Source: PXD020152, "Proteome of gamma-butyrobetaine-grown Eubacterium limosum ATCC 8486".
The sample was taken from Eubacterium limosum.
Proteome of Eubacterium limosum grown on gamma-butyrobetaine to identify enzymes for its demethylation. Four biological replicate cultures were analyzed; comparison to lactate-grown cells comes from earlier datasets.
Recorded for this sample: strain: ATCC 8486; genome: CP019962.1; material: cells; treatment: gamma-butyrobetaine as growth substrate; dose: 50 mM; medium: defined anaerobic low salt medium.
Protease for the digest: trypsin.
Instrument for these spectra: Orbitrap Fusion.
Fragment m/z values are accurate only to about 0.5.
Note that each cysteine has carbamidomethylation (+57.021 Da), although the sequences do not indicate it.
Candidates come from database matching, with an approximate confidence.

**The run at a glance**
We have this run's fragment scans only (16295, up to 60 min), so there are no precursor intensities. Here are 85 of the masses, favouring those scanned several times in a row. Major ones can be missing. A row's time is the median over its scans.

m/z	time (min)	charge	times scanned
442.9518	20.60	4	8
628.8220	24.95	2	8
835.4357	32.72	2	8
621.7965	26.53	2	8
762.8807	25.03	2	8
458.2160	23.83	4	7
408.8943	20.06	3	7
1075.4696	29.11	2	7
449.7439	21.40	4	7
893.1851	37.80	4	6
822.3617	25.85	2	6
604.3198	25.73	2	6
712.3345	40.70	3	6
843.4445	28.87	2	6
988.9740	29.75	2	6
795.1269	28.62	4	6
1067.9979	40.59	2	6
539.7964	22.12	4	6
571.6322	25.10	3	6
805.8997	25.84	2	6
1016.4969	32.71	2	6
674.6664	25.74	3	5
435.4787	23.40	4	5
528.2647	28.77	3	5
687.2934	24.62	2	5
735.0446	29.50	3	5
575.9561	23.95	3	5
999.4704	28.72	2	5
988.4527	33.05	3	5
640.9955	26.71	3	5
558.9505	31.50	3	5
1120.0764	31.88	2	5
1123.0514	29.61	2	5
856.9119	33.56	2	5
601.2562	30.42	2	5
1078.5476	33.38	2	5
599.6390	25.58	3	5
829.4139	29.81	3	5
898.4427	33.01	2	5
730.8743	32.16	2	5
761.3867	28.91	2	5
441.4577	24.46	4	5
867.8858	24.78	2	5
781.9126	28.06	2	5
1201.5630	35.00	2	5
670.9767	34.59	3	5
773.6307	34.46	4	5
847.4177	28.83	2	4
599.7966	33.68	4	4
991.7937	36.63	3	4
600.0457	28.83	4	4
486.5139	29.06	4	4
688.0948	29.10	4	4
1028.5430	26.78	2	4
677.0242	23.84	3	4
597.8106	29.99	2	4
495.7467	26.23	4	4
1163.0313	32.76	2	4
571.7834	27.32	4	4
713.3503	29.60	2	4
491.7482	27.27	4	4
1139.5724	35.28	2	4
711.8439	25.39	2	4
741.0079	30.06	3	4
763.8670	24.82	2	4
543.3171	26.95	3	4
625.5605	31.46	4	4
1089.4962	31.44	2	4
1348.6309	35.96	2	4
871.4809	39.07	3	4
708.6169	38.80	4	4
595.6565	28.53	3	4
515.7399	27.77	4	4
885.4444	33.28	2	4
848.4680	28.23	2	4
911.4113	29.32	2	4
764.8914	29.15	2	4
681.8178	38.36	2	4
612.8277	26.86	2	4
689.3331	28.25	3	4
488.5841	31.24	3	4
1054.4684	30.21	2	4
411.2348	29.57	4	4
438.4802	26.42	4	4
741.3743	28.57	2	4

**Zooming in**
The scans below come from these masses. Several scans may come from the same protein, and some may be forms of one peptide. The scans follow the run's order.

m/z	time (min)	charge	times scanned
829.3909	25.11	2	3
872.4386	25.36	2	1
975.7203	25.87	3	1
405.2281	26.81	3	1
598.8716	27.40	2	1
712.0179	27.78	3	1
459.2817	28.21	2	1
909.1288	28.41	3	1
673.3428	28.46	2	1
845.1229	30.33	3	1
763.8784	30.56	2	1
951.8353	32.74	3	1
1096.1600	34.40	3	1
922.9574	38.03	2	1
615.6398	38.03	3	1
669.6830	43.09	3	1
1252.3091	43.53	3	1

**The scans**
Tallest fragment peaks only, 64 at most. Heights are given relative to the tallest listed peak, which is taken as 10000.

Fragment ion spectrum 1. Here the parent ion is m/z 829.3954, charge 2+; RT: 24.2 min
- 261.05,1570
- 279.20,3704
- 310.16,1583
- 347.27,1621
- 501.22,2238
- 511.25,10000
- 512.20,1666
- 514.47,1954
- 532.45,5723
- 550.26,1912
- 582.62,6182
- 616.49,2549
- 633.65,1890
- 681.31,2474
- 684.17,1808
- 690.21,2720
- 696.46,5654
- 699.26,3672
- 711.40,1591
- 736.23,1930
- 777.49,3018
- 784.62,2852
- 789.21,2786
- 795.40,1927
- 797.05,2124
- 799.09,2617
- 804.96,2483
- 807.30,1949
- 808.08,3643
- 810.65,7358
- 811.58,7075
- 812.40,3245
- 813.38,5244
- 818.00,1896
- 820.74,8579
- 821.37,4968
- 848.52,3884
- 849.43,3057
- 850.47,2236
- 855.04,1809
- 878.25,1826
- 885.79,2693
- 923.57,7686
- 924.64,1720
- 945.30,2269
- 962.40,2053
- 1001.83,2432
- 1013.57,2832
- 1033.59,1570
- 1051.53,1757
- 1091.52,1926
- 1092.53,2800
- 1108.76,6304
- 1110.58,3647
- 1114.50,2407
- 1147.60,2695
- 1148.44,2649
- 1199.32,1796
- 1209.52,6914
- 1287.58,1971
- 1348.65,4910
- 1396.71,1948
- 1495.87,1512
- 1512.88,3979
Assignment: VYDATGQINNASNYK (almost certain, 99%)
Protein: Listeria/Bacterioides repeat-containing protein (B2M23_09605, A0AAC9QUF9)
Labelled peaks:
310.16  y2
511.25  y4
582.62  y5
696.46  y6
810.65  y7
923.57  y8
1051.53  y9
1108.76  y10
1209.52  y11
550.26  b5
848.52  b8
962.40  b9
1147.60  b11
1348.65  b13
1033.59  y9-H2O
1091.52  y10-NH3
532.45  b5-H2O
820.74  precursor-H2O++
821.37  precursor-NH3++
512.20  y4 13C
924.64  y8 13C

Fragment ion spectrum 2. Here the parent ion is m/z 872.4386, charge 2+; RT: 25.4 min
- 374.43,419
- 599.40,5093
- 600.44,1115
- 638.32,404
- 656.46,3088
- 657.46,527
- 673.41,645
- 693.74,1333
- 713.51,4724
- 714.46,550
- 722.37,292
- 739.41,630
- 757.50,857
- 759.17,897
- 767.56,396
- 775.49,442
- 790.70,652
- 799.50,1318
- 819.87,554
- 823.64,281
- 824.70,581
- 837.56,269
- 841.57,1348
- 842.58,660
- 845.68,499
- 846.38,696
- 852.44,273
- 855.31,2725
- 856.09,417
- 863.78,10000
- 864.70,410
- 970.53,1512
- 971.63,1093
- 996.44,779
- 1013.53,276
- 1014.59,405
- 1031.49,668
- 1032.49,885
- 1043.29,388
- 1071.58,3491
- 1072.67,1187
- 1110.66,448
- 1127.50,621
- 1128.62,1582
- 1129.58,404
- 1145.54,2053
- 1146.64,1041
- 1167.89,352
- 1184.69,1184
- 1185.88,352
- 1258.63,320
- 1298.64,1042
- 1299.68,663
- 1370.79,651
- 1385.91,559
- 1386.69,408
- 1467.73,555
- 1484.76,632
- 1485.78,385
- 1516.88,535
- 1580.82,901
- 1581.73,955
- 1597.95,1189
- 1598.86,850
Assignment: QVMSNLTEQNPQNIK (almost certain, 99%)
Protein: Diol dehydratase reactivase subunit alpha (B2M23_06150, A0AAC9QSZ1)
Labelled peaks:
374.43  y3
599.40  y5
713.51  y6
841.57  y7
970.53  y8
1071.58  y9
1184.69  y10
1298.64  y11
693.74  y12++
1516.88  y13
759.17  y13++
673.41  b6
1031.49  b9
1145.54  b10
1370.79  b12
1484.76  b13
1597.95  b14
799.50  y14-H2O++
656.46  b6-NH3
757.50  b7-NH3
1013.53  b9-H2O
1014.59  b9-NH3
1127.50  b10-H2O
1128.62  b10-NH3
1467.73  b13-NH3
1580.82  b14-NH3
863.78  precursor-H2O++
600.44  y5 13C
657.46  b6-NH3 13C
714.46  y6 13C
842.58  y7 13C
971.63  y8 13C
1072.67  y9 13C
1129.58  b10-NH3 13C
1146.64  b10 13C
1185.88  y10 13C
1299.68  y11 13C
1485.78  b13 13C
1581.73  b14-NH3 13C

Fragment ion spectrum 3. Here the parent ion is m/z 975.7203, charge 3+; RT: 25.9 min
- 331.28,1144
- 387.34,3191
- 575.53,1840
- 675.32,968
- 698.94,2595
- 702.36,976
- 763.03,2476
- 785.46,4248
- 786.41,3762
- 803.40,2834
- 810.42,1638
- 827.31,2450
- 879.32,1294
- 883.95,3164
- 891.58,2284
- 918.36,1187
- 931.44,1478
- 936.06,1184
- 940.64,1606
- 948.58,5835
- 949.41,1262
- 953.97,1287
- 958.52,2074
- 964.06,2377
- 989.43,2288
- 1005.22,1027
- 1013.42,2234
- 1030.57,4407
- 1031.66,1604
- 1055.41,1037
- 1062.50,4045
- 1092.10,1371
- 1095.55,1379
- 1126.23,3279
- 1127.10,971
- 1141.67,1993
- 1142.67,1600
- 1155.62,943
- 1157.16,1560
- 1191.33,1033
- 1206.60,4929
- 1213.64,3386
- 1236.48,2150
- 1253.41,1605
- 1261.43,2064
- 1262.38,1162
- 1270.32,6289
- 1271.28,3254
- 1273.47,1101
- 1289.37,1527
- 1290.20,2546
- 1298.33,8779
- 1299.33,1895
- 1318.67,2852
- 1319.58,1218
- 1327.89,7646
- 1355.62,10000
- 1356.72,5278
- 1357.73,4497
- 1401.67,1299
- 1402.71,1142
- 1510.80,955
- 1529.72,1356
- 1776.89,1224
Assignment: GLCPSCGANLNQEQCSCGDDSDIDPR (almost certain, 99%)
Protein: DUF177 domain-containing protein (PTZ04_13000, A0ABT5US12)
Labelled peaks:
387.34  y3
702.36  y6
989.43  y9
575.53  y10++
1236.48  y11
698.94  y12++
763.03  y13++
827.31  y14++
891.58  y15++
948.58  y16++
1005.22  y17++
1126.23  y20++
1298.33  y23++
331.28  b3
675.32  b6
803.40  b8
1030.57  b10
1401.67  b13
1529.72  b14
1776.89  b16
1213.64  b22++
1270.32  b23++
1327.89  b24++
785.46  b8-H2O
1013.42  b10-NH3
1318.67  b24-H2O++
1031.66  b10 13C
1402.71  b13 13C

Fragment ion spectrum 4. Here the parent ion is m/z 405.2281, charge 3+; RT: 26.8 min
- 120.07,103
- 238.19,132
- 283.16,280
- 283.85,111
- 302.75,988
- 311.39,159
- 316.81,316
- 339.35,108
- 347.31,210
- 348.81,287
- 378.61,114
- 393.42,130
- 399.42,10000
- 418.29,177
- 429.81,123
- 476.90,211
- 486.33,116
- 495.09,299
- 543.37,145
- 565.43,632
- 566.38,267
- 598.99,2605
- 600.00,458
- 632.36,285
Assignment: QNIHGVFASLK (almost certain, 99%)
Protein: Diol dehydratase reactivase subunit alpha (B2M23_06150, A0AAC9QSZ1)
Labelled peaks:
347.31  y3
565.43  y5
283.16  y5++
632.36  b6-NH3
566.38  y5 13C

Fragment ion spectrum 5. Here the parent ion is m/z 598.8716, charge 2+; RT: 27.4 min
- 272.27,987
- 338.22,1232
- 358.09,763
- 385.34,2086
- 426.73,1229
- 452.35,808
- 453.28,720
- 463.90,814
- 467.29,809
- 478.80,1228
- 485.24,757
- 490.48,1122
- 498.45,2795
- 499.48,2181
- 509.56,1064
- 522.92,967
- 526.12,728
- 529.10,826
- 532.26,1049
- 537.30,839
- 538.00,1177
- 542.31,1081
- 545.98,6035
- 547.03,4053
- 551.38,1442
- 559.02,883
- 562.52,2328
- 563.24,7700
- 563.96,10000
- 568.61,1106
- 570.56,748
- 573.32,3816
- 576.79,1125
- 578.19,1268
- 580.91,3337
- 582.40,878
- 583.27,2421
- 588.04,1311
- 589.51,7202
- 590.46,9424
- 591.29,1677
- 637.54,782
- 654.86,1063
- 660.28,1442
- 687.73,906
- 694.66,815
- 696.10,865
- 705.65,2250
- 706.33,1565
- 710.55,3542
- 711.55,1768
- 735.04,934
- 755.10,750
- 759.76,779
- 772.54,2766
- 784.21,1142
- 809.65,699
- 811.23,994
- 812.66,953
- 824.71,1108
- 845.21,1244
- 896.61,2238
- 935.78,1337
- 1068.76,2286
Assignment: KGDSVIVIIPR (almost certain, 99%)
Protein: Diol dehydratase reactivase subunit alpha (B2M23_06150, A0AAC9QSZ1)
Labelled peaks:
272.27  y2
385.34  y3
498.45  y4
710.55  y6
809.65  y7
896.61  y8
1068.76  y10
812.66  b8
526.12  y10-H2O++
582.40  b6-H2O
589.51  precursor-H2O++
711.55  y6 13C

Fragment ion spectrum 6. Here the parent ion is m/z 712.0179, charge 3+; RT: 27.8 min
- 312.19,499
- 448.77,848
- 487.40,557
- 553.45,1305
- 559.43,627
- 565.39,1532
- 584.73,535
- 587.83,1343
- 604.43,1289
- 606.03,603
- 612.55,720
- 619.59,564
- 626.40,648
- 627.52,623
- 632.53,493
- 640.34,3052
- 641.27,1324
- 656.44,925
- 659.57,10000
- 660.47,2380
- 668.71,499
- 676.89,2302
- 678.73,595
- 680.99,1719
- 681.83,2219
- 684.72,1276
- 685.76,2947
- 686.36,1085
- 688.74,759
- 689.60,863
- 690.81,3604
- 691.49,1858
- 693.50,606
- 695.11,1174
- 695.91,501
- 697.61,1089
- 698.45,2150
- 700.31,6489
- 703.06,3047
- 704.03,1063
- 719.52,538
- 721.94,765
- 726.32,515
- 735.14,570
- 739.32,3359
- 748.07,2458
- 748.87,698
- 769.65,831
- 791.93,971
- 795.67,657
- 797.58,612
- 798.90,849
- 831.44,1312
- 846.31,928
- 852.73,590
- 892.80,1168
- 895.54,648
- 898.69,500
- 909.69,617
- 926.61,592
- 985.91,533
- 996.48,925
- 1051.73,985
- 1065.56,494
Assignment: YTDGKPEFLSSGIVSTTGM[Oxidation]K (almost certain, 99%)
Protein: Diol dehydratase reactivase subunit alpha (B2M23_06150, A0AAC9QSZ1)
Labelled peaks:
553.45  y5
640.34  y6
739.32  y7
909.69  y9
996.48  y10
565.39  b5
1051.73  b9
698.45  b13++
748.07  b14++
892.80  b17++
604.43  b11-H2O++
689.60  b13-H2O++
641.27  y6 13C

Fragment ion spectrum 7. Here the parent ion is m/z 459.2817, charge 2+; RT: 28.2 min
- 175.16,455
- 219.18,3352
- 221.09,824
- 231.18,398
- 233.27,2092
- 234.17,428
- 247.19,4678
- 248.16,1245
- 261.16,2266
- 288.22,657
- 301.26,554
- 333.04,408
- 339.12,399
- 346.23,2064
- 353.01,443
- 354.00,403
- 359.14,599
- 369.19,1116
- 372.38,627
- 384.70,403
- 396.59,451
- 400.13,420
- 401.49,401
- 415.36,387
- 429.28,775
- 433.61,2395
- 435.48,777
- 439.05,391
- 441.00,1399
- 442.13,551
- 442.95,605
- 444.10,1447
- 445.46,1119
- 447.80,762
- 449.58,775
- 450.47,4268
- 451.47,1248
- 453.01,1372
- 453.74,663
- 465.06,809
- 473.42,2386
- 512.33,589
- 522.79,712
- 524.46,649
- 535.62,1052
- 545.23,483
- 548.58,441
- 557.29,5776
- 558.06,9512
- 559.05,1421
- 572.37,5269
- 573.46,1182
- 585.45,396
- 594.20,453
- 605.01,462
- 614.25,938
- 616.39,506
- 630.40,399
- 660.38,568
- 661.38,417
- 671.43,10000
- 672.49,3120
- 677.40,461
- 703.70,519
Assignment: VFVVNAIR (almost certain, 99%)
Protein: Diol dehydratase reactivase subunit alpha (B2M23_06150, A0AAC9QSZ1)
Labelled peaks:
175.16  y1
288.22  y2
473.42  y4
572.37  y5
671.43  y6
247.19  b2
346.23  b3
630.40  b6
219.18  a2
450.47  precursor-H2O++
573.46  y5 13C
672.49  y6 13C

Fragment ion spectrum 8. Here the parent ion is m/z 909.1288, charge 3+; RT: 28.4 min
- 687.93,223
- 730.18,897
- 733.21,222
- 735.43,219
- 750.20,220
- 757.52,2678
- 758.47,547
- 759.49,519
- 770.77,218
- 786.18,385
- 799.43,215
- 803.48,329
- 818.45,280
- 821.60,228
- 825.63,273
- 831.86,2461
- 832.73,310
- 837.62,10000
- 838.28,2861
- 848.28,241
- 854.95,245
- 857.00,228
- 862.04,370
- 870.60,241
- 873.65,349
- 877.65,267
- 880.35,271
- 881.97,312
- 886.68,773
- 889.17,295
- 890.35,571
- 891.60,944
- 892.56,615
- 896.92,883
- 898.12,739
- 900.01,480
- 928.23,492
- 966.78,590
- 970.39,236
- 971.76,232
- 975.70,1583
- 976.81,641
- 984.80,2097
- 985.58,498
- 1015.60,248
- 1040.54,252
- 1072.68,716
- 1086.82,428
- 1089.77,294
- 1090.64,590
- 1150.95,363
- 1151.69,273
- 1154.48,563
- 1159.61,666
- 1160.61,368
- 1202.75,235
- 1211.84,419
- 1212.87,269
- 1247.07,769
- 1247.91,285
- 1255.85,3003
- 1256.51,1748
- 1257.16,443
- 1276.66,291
Assignment: TIPIKPEGIADNTNTSSDLPIEDQR with an M+1 precursor (highly likely, 95%)
Protein: Listeria/Bacterioides repeat-containing protein (B2M23_09605, A0AAC9QUF9)
Labelled peaks:
757.52  y6
1072.68  y9
1159.61  y10
1255.85  y23++
837.62  y23+++
984.80  b19++
975.70  b19-H2O++
831.86  y23-H2O+++ or y23-NH3+++
758.47  y6 13C
1160.61  y10 13C

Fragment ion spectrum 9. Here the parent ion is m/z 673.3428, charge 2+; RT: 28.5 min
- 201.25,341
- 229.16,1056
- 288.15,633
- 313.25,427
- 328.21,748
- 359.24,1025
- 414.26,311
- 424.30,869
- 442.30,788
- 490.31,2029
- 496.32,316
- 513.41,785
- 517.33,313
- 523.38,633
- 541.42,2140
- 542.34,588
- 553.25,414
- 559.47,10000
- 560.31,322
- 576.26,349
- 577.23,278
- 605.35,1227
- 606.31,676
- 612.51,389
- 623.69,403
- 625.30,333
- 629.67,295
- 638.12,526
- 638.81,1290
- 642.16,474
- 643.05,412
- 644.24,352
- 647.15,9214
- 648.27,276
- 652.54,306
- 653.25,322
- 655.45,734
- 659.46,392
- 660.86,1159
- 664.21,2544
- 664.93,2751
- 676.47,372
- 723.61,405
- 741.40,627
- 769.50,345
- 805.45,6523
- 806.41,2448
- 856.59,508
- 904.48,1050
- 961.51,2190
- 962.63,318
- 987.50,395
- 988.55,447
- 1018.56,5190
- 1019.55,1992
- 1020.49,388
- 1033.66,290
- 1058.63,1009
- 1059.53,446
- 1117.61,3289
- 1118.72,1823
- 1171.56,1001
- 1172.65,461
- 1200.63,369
Assignment: VEVGGVEADMAIR (almost certain, 99%)
Protein: Diol dehydratase reactivase subunit alpha (B2M23_06150, A0AAC9QSZ1)
Labelled peaks:
288.15  y2
359.24  y3
490.31  y4
605.35  y5
676.47  y6
805.45  y7
904.48  y8
961.51  y9
1018.56  y10
1117.61  y11
559.47  y11++
229.16  b2
328.21  b3
442.30  b5
541.42  b6
741.40  b8
856.59  b9
987.50  b10
1058.63  b11
1171.56  b12
424.30  b5-H2O
523.38  b6-H2O
201.25  a2
414.26  a5
664.21  precursor-H2O++
542.34  b6 13C
806.41  y7 13C
962.63  y9 13C
1019.55  y10 13C
1059.53  b11 13C
1118.72  y11 13C
1172.65  b12 13C

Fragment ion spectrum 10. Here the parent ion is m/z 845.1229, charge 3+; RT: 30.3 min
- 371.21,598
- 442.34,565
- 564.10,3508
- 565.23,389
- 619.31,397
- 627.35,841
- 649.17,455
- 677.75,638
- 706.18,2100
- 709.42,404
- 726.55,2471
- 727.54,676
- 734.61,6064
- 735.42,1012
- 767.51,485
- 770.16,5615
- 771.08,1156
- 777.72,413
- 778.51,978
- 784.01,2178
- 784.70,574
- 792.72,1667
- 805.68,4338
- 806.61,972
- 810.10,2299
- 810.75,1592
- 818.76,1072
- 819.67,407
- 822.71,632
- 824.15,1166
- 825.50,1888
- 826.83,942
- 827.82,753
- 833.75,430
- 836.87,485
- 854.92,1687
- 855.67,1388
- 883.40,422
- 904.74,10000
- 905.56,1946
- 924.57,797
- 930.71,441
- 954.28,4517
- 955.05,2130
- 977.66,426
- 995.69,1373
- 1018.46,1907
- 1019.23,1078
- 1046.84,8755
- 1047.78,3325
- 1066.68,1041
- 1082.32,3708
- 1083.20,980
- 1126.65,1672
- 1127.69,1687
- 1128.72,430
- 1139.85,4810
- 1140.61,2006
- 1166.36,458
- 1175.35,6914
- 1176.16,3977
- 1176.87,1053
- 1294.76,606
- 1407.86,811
Assignment: ALADAGQVVVAAGGGGIPVYAQGNHLK (almost certain, 99%)
Protein: Carbamate kinase (arcC, A0AAC9W4L9)
Labelled peaks:
767.51  y7
930.71  y8
1126.65  y10
564.10  y10++
649.17  y12++
677.75  y13++
706.18  y14++
734.61  y15++
770.16  y16++
805.68  y17++
854.92  y18++
904.74  y19++
954.28  y20++
1018.46  y21++
1046.84  y22++
1082.32  y23++
1139.85  y24++
1175.35  y25++
784.01  y25+++
371.21  b4
442.34  b5
627.35  b7
726.55  b8
825.50  b9
924.57  b10
995.69  b11
1066.68  b12
619.31  b15++
1294.76  b16
1407.86  b17
1166.36  y25-H2O++
709.42  b8-NH3
977.66  b11-H2O
727.54  b8 13C

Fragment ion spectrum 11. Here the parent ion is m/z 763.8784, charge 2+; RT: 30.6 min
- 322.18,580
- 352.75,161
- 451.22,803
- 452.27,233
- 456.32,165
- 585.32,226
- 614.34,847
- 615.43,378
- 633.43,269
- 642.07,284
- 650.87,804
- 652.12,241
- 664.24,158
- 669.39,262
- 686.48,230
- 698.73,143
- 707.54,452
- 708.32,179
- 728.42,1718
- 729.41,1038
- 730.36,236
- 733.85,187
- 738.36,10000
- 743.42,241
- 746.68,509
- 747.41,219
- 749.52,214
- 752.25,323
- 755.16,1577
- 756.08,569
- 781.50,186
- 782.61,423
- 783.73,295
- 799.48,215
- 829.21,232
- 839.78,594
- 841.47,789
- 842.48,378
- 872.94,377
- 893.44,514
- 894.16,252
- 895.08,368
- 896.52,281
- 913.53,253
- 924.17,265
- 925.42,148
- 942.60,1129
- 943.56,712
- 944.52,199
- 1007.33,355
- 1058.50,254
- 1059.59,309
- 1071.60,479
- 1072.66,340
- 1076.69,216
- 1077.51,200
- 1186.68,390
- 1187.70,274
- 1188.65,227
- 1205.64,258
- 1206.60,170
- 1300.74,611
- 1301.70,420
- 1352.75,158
Assignment: LLNDETLNYEFR (almost certain, 99%)
Protein: DUF177 domain-containing protein (PTZ04_13000, A0ABT5US12)
Labelled peaks:
322.18  y2
451.22  y3
614.34  y4
728.42  y5
841.47  y6
942.60  y7
1071.60  y8
1186.68  y9
1300.74  y10
650.87  y10++
707.54  y11++
456.32  b4
585.32  b5
686.48  b6
799.48  b7
913.53  b8
1076.69  b9
1205.64  b10
1352.75  b11
669.39  b6-NH3
781.50  b7-H2O
782.61  b7-NH3
896.52  b8-NH3
1058.50  b9-H2O
1059.59  b9-NH3
755.16  precursor-H2O++
452.27  y3 13C
615.43  y4 13C
729.41  y5 13C
842.48  y6 13C
943.56  y7 13C
1072.66  y8 13C
1206.60  b10 13C
1301.70  y10 13C

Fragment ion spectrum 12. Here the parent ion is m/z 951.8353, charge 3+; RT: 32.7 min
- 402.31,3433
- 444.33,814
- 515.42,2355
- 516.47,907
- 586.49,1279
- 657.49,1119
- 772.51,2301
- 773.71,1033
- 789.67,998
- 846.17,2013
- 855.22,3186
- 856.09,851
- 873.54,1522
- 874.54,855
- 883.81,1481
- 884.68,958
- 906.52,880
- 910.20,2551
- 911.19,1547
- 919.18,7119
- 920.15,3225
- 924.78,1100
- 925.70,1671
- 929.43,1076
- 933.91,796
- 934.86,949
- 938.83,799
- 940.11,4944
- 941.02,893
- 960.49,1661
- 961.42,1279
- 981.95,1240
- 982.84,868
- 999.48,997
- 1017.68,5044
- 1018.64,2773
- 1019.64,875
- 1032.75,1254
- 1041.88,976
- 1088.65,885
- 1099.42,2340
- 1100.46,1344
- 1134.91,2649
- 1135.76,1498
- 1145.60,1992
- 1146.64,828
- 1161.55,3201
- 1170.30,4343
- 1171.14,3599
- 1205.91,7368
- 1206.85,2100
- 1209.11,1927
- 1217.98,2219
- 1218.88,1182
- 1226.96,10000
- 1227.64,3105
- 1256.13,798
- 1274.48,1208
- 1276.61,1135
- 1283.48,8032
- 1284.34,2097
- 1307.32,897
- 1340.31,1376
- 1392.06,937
Assignment: GALTTPGSNRPLAIIDMGAGSTDAAIINR (almost certain, 99%)
Protein: Diol dehydratase reactivase subunit alpha (B2M23_06150, A0AAC9QSZ1)
Labelled peaks:
402.31  y3
515.42  y4
586.49  y5
657.49  y6
772.51  y7
873.54  y8
960.49  y9
1017.68  y10
1088.65  y11
1145.60  y12
1276.61  y13
1205.91  y24++
1256.13  y25++
444.33  b5
789.67  b16++
855.22  b17++
883.81  b18++
919.18  b19++
1041.88  b22++
1099.42  b23++
1134.91  b24++
1170.30  b25++
1226.96  b26++
1283.48  b27++
1340.31  b28++
846.17  b17-H2O++
910.20  b19-H2O++
938.83  b20-H2O++
1032.75  b22-H2O++
516.47  y4 13C
874.54  y8 13C
961.42  y9 13C
1018.64  y10 13C
1146.64  y12 13C

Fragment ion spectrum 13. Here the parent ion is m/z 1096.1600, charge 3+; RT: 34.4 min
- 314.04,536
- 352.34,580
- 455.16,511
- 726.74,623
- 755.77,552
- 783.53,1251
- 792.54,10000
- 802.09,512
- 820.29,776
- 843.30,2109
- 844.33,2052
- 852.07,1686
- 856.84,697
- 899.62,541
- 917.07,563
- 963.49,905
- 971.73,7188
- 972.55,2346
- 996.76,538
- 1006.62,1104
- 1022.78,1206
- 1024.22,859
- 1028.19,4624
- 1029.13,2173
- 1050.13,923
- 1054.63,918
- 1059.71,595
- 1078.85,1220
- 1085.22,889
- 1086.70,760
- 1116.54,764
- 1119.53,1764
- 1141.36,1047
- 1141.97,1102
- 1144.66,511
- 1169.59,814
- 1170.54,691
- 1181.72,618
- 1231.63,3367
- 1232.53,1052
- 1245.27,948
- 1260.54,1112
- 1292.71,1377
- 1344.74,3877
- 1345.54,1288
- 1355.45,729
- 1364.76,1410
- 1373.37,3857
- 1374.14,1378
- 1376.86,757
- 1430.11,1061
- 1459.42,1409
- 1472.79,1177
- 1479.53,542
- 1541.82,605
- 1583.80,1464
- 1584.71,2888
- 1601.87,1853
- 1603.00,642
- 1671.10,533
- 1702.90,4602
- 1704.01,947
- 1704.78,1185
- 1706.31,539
Assignment: unassigned

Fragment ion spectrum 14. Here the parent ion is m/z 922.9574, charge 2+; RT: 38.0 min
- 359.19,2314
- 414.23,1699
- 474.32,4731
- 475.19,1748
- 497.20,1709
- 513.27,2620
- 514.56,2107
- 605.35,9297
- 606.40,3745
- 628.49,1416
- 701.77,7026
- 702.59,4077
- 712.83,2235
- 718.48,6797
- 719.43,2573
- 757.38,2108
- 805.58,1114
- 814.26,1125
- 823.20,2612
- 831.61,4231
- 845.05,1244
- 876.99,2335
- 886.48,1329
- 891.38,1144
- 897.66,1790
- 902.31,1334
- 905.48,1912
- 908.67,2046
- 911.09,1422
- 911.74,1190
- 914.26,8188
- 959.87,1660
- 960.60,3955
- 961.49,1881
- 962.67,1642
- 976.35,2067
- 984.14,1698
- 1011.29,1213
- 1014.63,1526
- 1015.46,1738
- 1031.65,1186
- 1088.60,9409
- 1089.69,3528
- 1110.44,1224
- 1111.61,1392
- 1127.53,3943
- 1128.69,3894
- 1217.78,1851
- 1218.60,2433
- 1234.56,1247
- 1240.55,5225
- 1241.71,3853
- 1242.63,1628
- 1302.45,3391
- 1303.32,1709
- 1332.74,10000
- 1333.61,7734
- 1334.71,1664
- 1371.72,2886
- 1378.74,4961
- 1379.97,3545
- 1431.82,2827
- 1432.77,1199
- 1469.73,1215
Assignment: AEVNVDEGAEIIMDAIR (almost certain, 99%)
Protein: Diol dehydratase reactivase subunit alpha (B2M23_06150, A0AAC9QSZ1)
Labelled peaks:
359.19  y3
474.32  y4
605.35  y5
718.48  y6
831.61  y7
960.60  y8
1031.65  y9
1088.60  y10
1217.78  y11
1332.74  y12
1431.82  y13
823.20  y15++
414.23  b4
513.27  b5
628.49  b6
757.38  b7
1127.53  b11
1240.55  b12
1371.72  b13
1469.73  b14-NH3
1014.63  y9-NH3 or b10
914.26  precursor-H2O++
475.19  y4 13C
606.40  y5 13C
719.43  y6 13C
961.49  y8 13C
1089.69  y10 13C
1241.71  b12 13C
1333.61  y12 13C
1432.77  y13 13C

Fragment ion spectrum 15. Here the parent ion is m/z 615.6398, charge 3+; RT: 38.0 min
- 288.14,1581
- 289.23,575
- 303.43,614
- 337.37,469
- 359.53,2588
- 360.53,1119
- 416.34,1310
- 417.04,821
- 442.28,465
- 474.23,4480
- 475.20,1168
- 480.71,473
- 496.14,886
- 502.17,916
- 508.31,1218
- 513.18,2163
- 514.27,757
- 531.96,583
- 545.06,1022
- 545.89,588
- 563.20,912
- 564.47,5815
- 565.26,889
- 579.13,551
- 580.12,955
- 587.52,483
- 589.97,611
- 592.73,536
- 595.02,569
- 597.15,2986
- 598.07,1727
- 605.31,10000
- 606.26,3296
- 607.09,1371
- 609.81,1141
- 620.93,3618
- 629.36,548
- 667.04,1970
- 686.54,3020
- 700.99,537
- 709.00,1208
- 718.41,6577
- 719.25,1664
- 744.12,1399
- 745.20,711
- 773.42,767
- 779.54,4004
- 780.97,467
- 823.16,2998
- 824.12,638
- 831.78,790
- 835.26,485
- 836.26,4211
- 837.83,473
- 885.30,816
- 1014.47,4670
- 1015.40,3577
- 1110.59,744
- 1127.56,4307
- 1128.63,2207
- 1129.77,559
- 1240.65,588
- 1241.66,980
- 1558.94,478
The same neutral mass as scan 14, at another charge and at about the same time. Shared peaks include that scan's b5, b11, b12, y4, y5, y6 and y15++.
Assignment: AEVNVDEGAEIIMDAIR (almost certain, 99%)
Protein: Diol dehydratase reactivase subunit alpha (B2M23_06150, A0AAC9QSZ1)
Labelled peaks:
288.14  y2
474.23  y4
605.31  y5
303.43  y5++
718.41  y6
416.34  y7++
480.71  y8++
545.06  y10++
667.04  y12++
773.42  y14++
823.16  y15++
513.18  b5
885.30  b9
1014.47  b10
1127.56  b11
564.47  b11++
1240.65  b12
620.93  b12++
686.54  b13++
744.12  b14++
779.54  b15++
836.26  b16++
1110.59  b11-NH3
475.20  y4 13C
514.27  b5 13C
606.26  y5 13C
719.25  y6 13C
1015.40  b10 13C
1128.63  b11 13C

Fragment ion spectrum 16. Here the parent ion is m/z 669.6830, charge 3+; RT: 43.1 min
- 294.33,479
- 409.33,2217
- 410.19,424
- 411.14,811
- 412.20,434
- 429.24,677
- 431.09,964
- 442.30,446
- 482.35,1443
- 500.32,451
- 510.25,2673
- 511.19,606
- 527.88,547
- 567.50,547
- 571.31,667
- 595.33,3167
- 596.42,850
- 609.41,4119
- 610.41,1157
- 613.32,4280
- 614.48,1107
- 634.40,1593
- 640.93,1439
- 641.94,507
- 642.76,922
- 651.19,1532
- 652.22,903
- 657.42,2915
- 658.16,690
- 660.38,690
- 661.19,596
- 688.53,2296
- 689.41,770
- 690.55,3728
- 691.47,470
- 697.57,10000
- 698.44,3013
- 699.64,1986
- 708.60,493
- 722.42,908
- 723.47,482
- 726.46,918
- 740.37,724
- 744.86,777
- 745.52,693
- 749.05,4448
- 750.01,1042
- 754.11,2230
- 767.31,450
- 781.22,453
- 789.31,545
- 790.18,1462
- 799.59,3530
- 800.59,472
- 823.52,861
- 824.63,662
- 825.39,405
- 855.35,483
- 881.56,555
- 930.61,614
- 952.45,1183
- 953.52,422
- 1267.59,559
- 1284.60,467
Assignment: no confident match

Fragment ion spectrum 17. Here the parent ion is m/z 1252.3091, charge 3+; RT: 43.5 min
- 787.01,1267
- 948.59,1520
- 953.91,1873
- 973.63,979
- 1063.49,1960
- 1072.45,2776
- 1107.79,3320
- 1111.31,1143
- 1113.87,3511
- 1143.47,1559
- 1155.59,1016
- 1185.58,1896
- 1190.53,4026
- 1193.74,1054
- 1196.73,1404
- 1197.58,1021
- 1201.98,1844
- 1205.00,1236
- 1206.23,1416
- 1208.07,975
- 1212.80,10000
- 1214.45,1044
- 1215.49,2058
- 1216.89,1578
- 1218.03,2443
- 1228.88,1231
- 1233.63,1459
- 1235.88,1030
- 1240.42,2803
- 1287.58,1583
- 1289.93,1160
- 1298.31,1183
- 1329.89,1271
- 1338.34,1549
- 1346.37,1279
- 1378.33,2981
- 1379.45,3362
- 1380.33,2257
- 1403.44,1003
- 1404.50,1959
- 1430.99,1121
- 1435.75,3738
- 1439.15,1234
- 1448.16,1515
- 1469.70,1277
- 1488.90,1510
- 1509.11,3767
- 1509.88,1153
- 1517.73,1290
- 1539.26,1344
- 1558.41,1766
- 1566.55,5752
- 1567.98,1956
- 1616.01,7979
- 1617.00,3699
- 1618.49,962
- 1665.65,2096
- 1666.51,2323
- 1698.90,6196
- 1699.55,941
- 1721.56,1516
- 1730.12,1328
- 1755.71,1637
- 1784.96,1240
Assignment: unidentified

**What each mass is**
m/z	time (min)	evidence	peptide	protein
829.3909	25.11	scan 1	VYDATGQINNASNYK	Listeria/Bacterioides repeat-containing protein (A0AAC9QUF9)
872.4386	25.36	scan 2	QVMSNLTEQNPQNIK	Diol dehydratase reactivase subunit alpha (A0AAC9QSZ1)
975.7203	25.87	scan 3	GLCPSCGANLNQEQCSCGDDSDIDPR	DUF177 domain-containing protein (A0ABT5US12)
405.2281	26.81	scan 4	QNIHGVFASLK	Diol dehydratase reactivase subunit alpha (A0AAC9QSZ1)
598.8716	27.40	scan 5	KGDSVIVIIPR	Diol dehydratase reactivase subunit alpha (A0AAC9QSZ1)
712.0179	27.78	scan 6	YTDGKPEFLSSGIVSTTGM[Oxidation]K	Diol dehydratase reactivase subunit alpha (A0AAC9QSZ1)
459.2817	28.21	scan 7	VFVVNAIR	Diol dehydratase reactivase subunit alpha (A0AAC9QSZ1)
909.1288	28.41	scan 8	TIPIKPEGIADNTNTSSDLPIEDQR with an M+1 precursor	Listeria/Bacterioides repeat-containing protein (A0AAC9QUF9)
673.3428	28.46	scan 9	VEVGGVEADMAIR	Diol dehydratase reactivase subunit alpha (A0AAC9QSZ1)
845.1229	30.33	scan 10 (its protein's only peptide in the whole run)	ALADAGQVVVAAGGGGIPVYAQGNHLK	arcC (rests on one peptide)
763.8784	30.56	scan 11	LLNDETLNYEFR	DUF177 domain-containing protein (A0ABT5US12)
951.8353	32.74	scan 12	GALTTPGSNRPLAIIDMGAGSTDAAIINR	Diol dehydratase reactivase subunit alpha (A0AAC9QSZ1)
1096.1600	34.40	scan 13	unlabelled	-
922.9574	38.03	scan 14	AEVNVDEGAEIIMDAIR	Diol dehydratase reactivase subunit alpha (A0AAC9QSZ1)
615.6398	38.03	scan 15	AEVNVDEGAEIIMDAIR	Diol dehydratase reactivase subunit alpha (A0AAC9QSZ1)
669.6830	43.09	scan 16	unlabelled	-
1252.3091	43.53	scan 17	unlabelled	-

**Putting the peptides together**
- Scans 1 and 8: 2 peptides of Listeria/Bacterioides repeat-containing protein (B2M23_09605, A0AAC9QUF9). These scans cover residues 408-422 and 479-503 of its 1103 residues.
- Scans 2, 4, 5, 6, 7, 9, 12, 14 and 15: 8 peptides of Diol dehydratase reactivase subunit alpha (B2M23_06150, A0AAC9QSZ1). These scans cover residues 20-39, 43-53, 125-135, 271-287, 312-326, 383-424 and 526-533 of its 604 residues.
- Scans 3 and 11: 2 peptides of DUF177 domain-containing protein (PTZ04_13000, A0ABT5US12). These scans cover residues 8-19 and 123-148 of its 156 residues.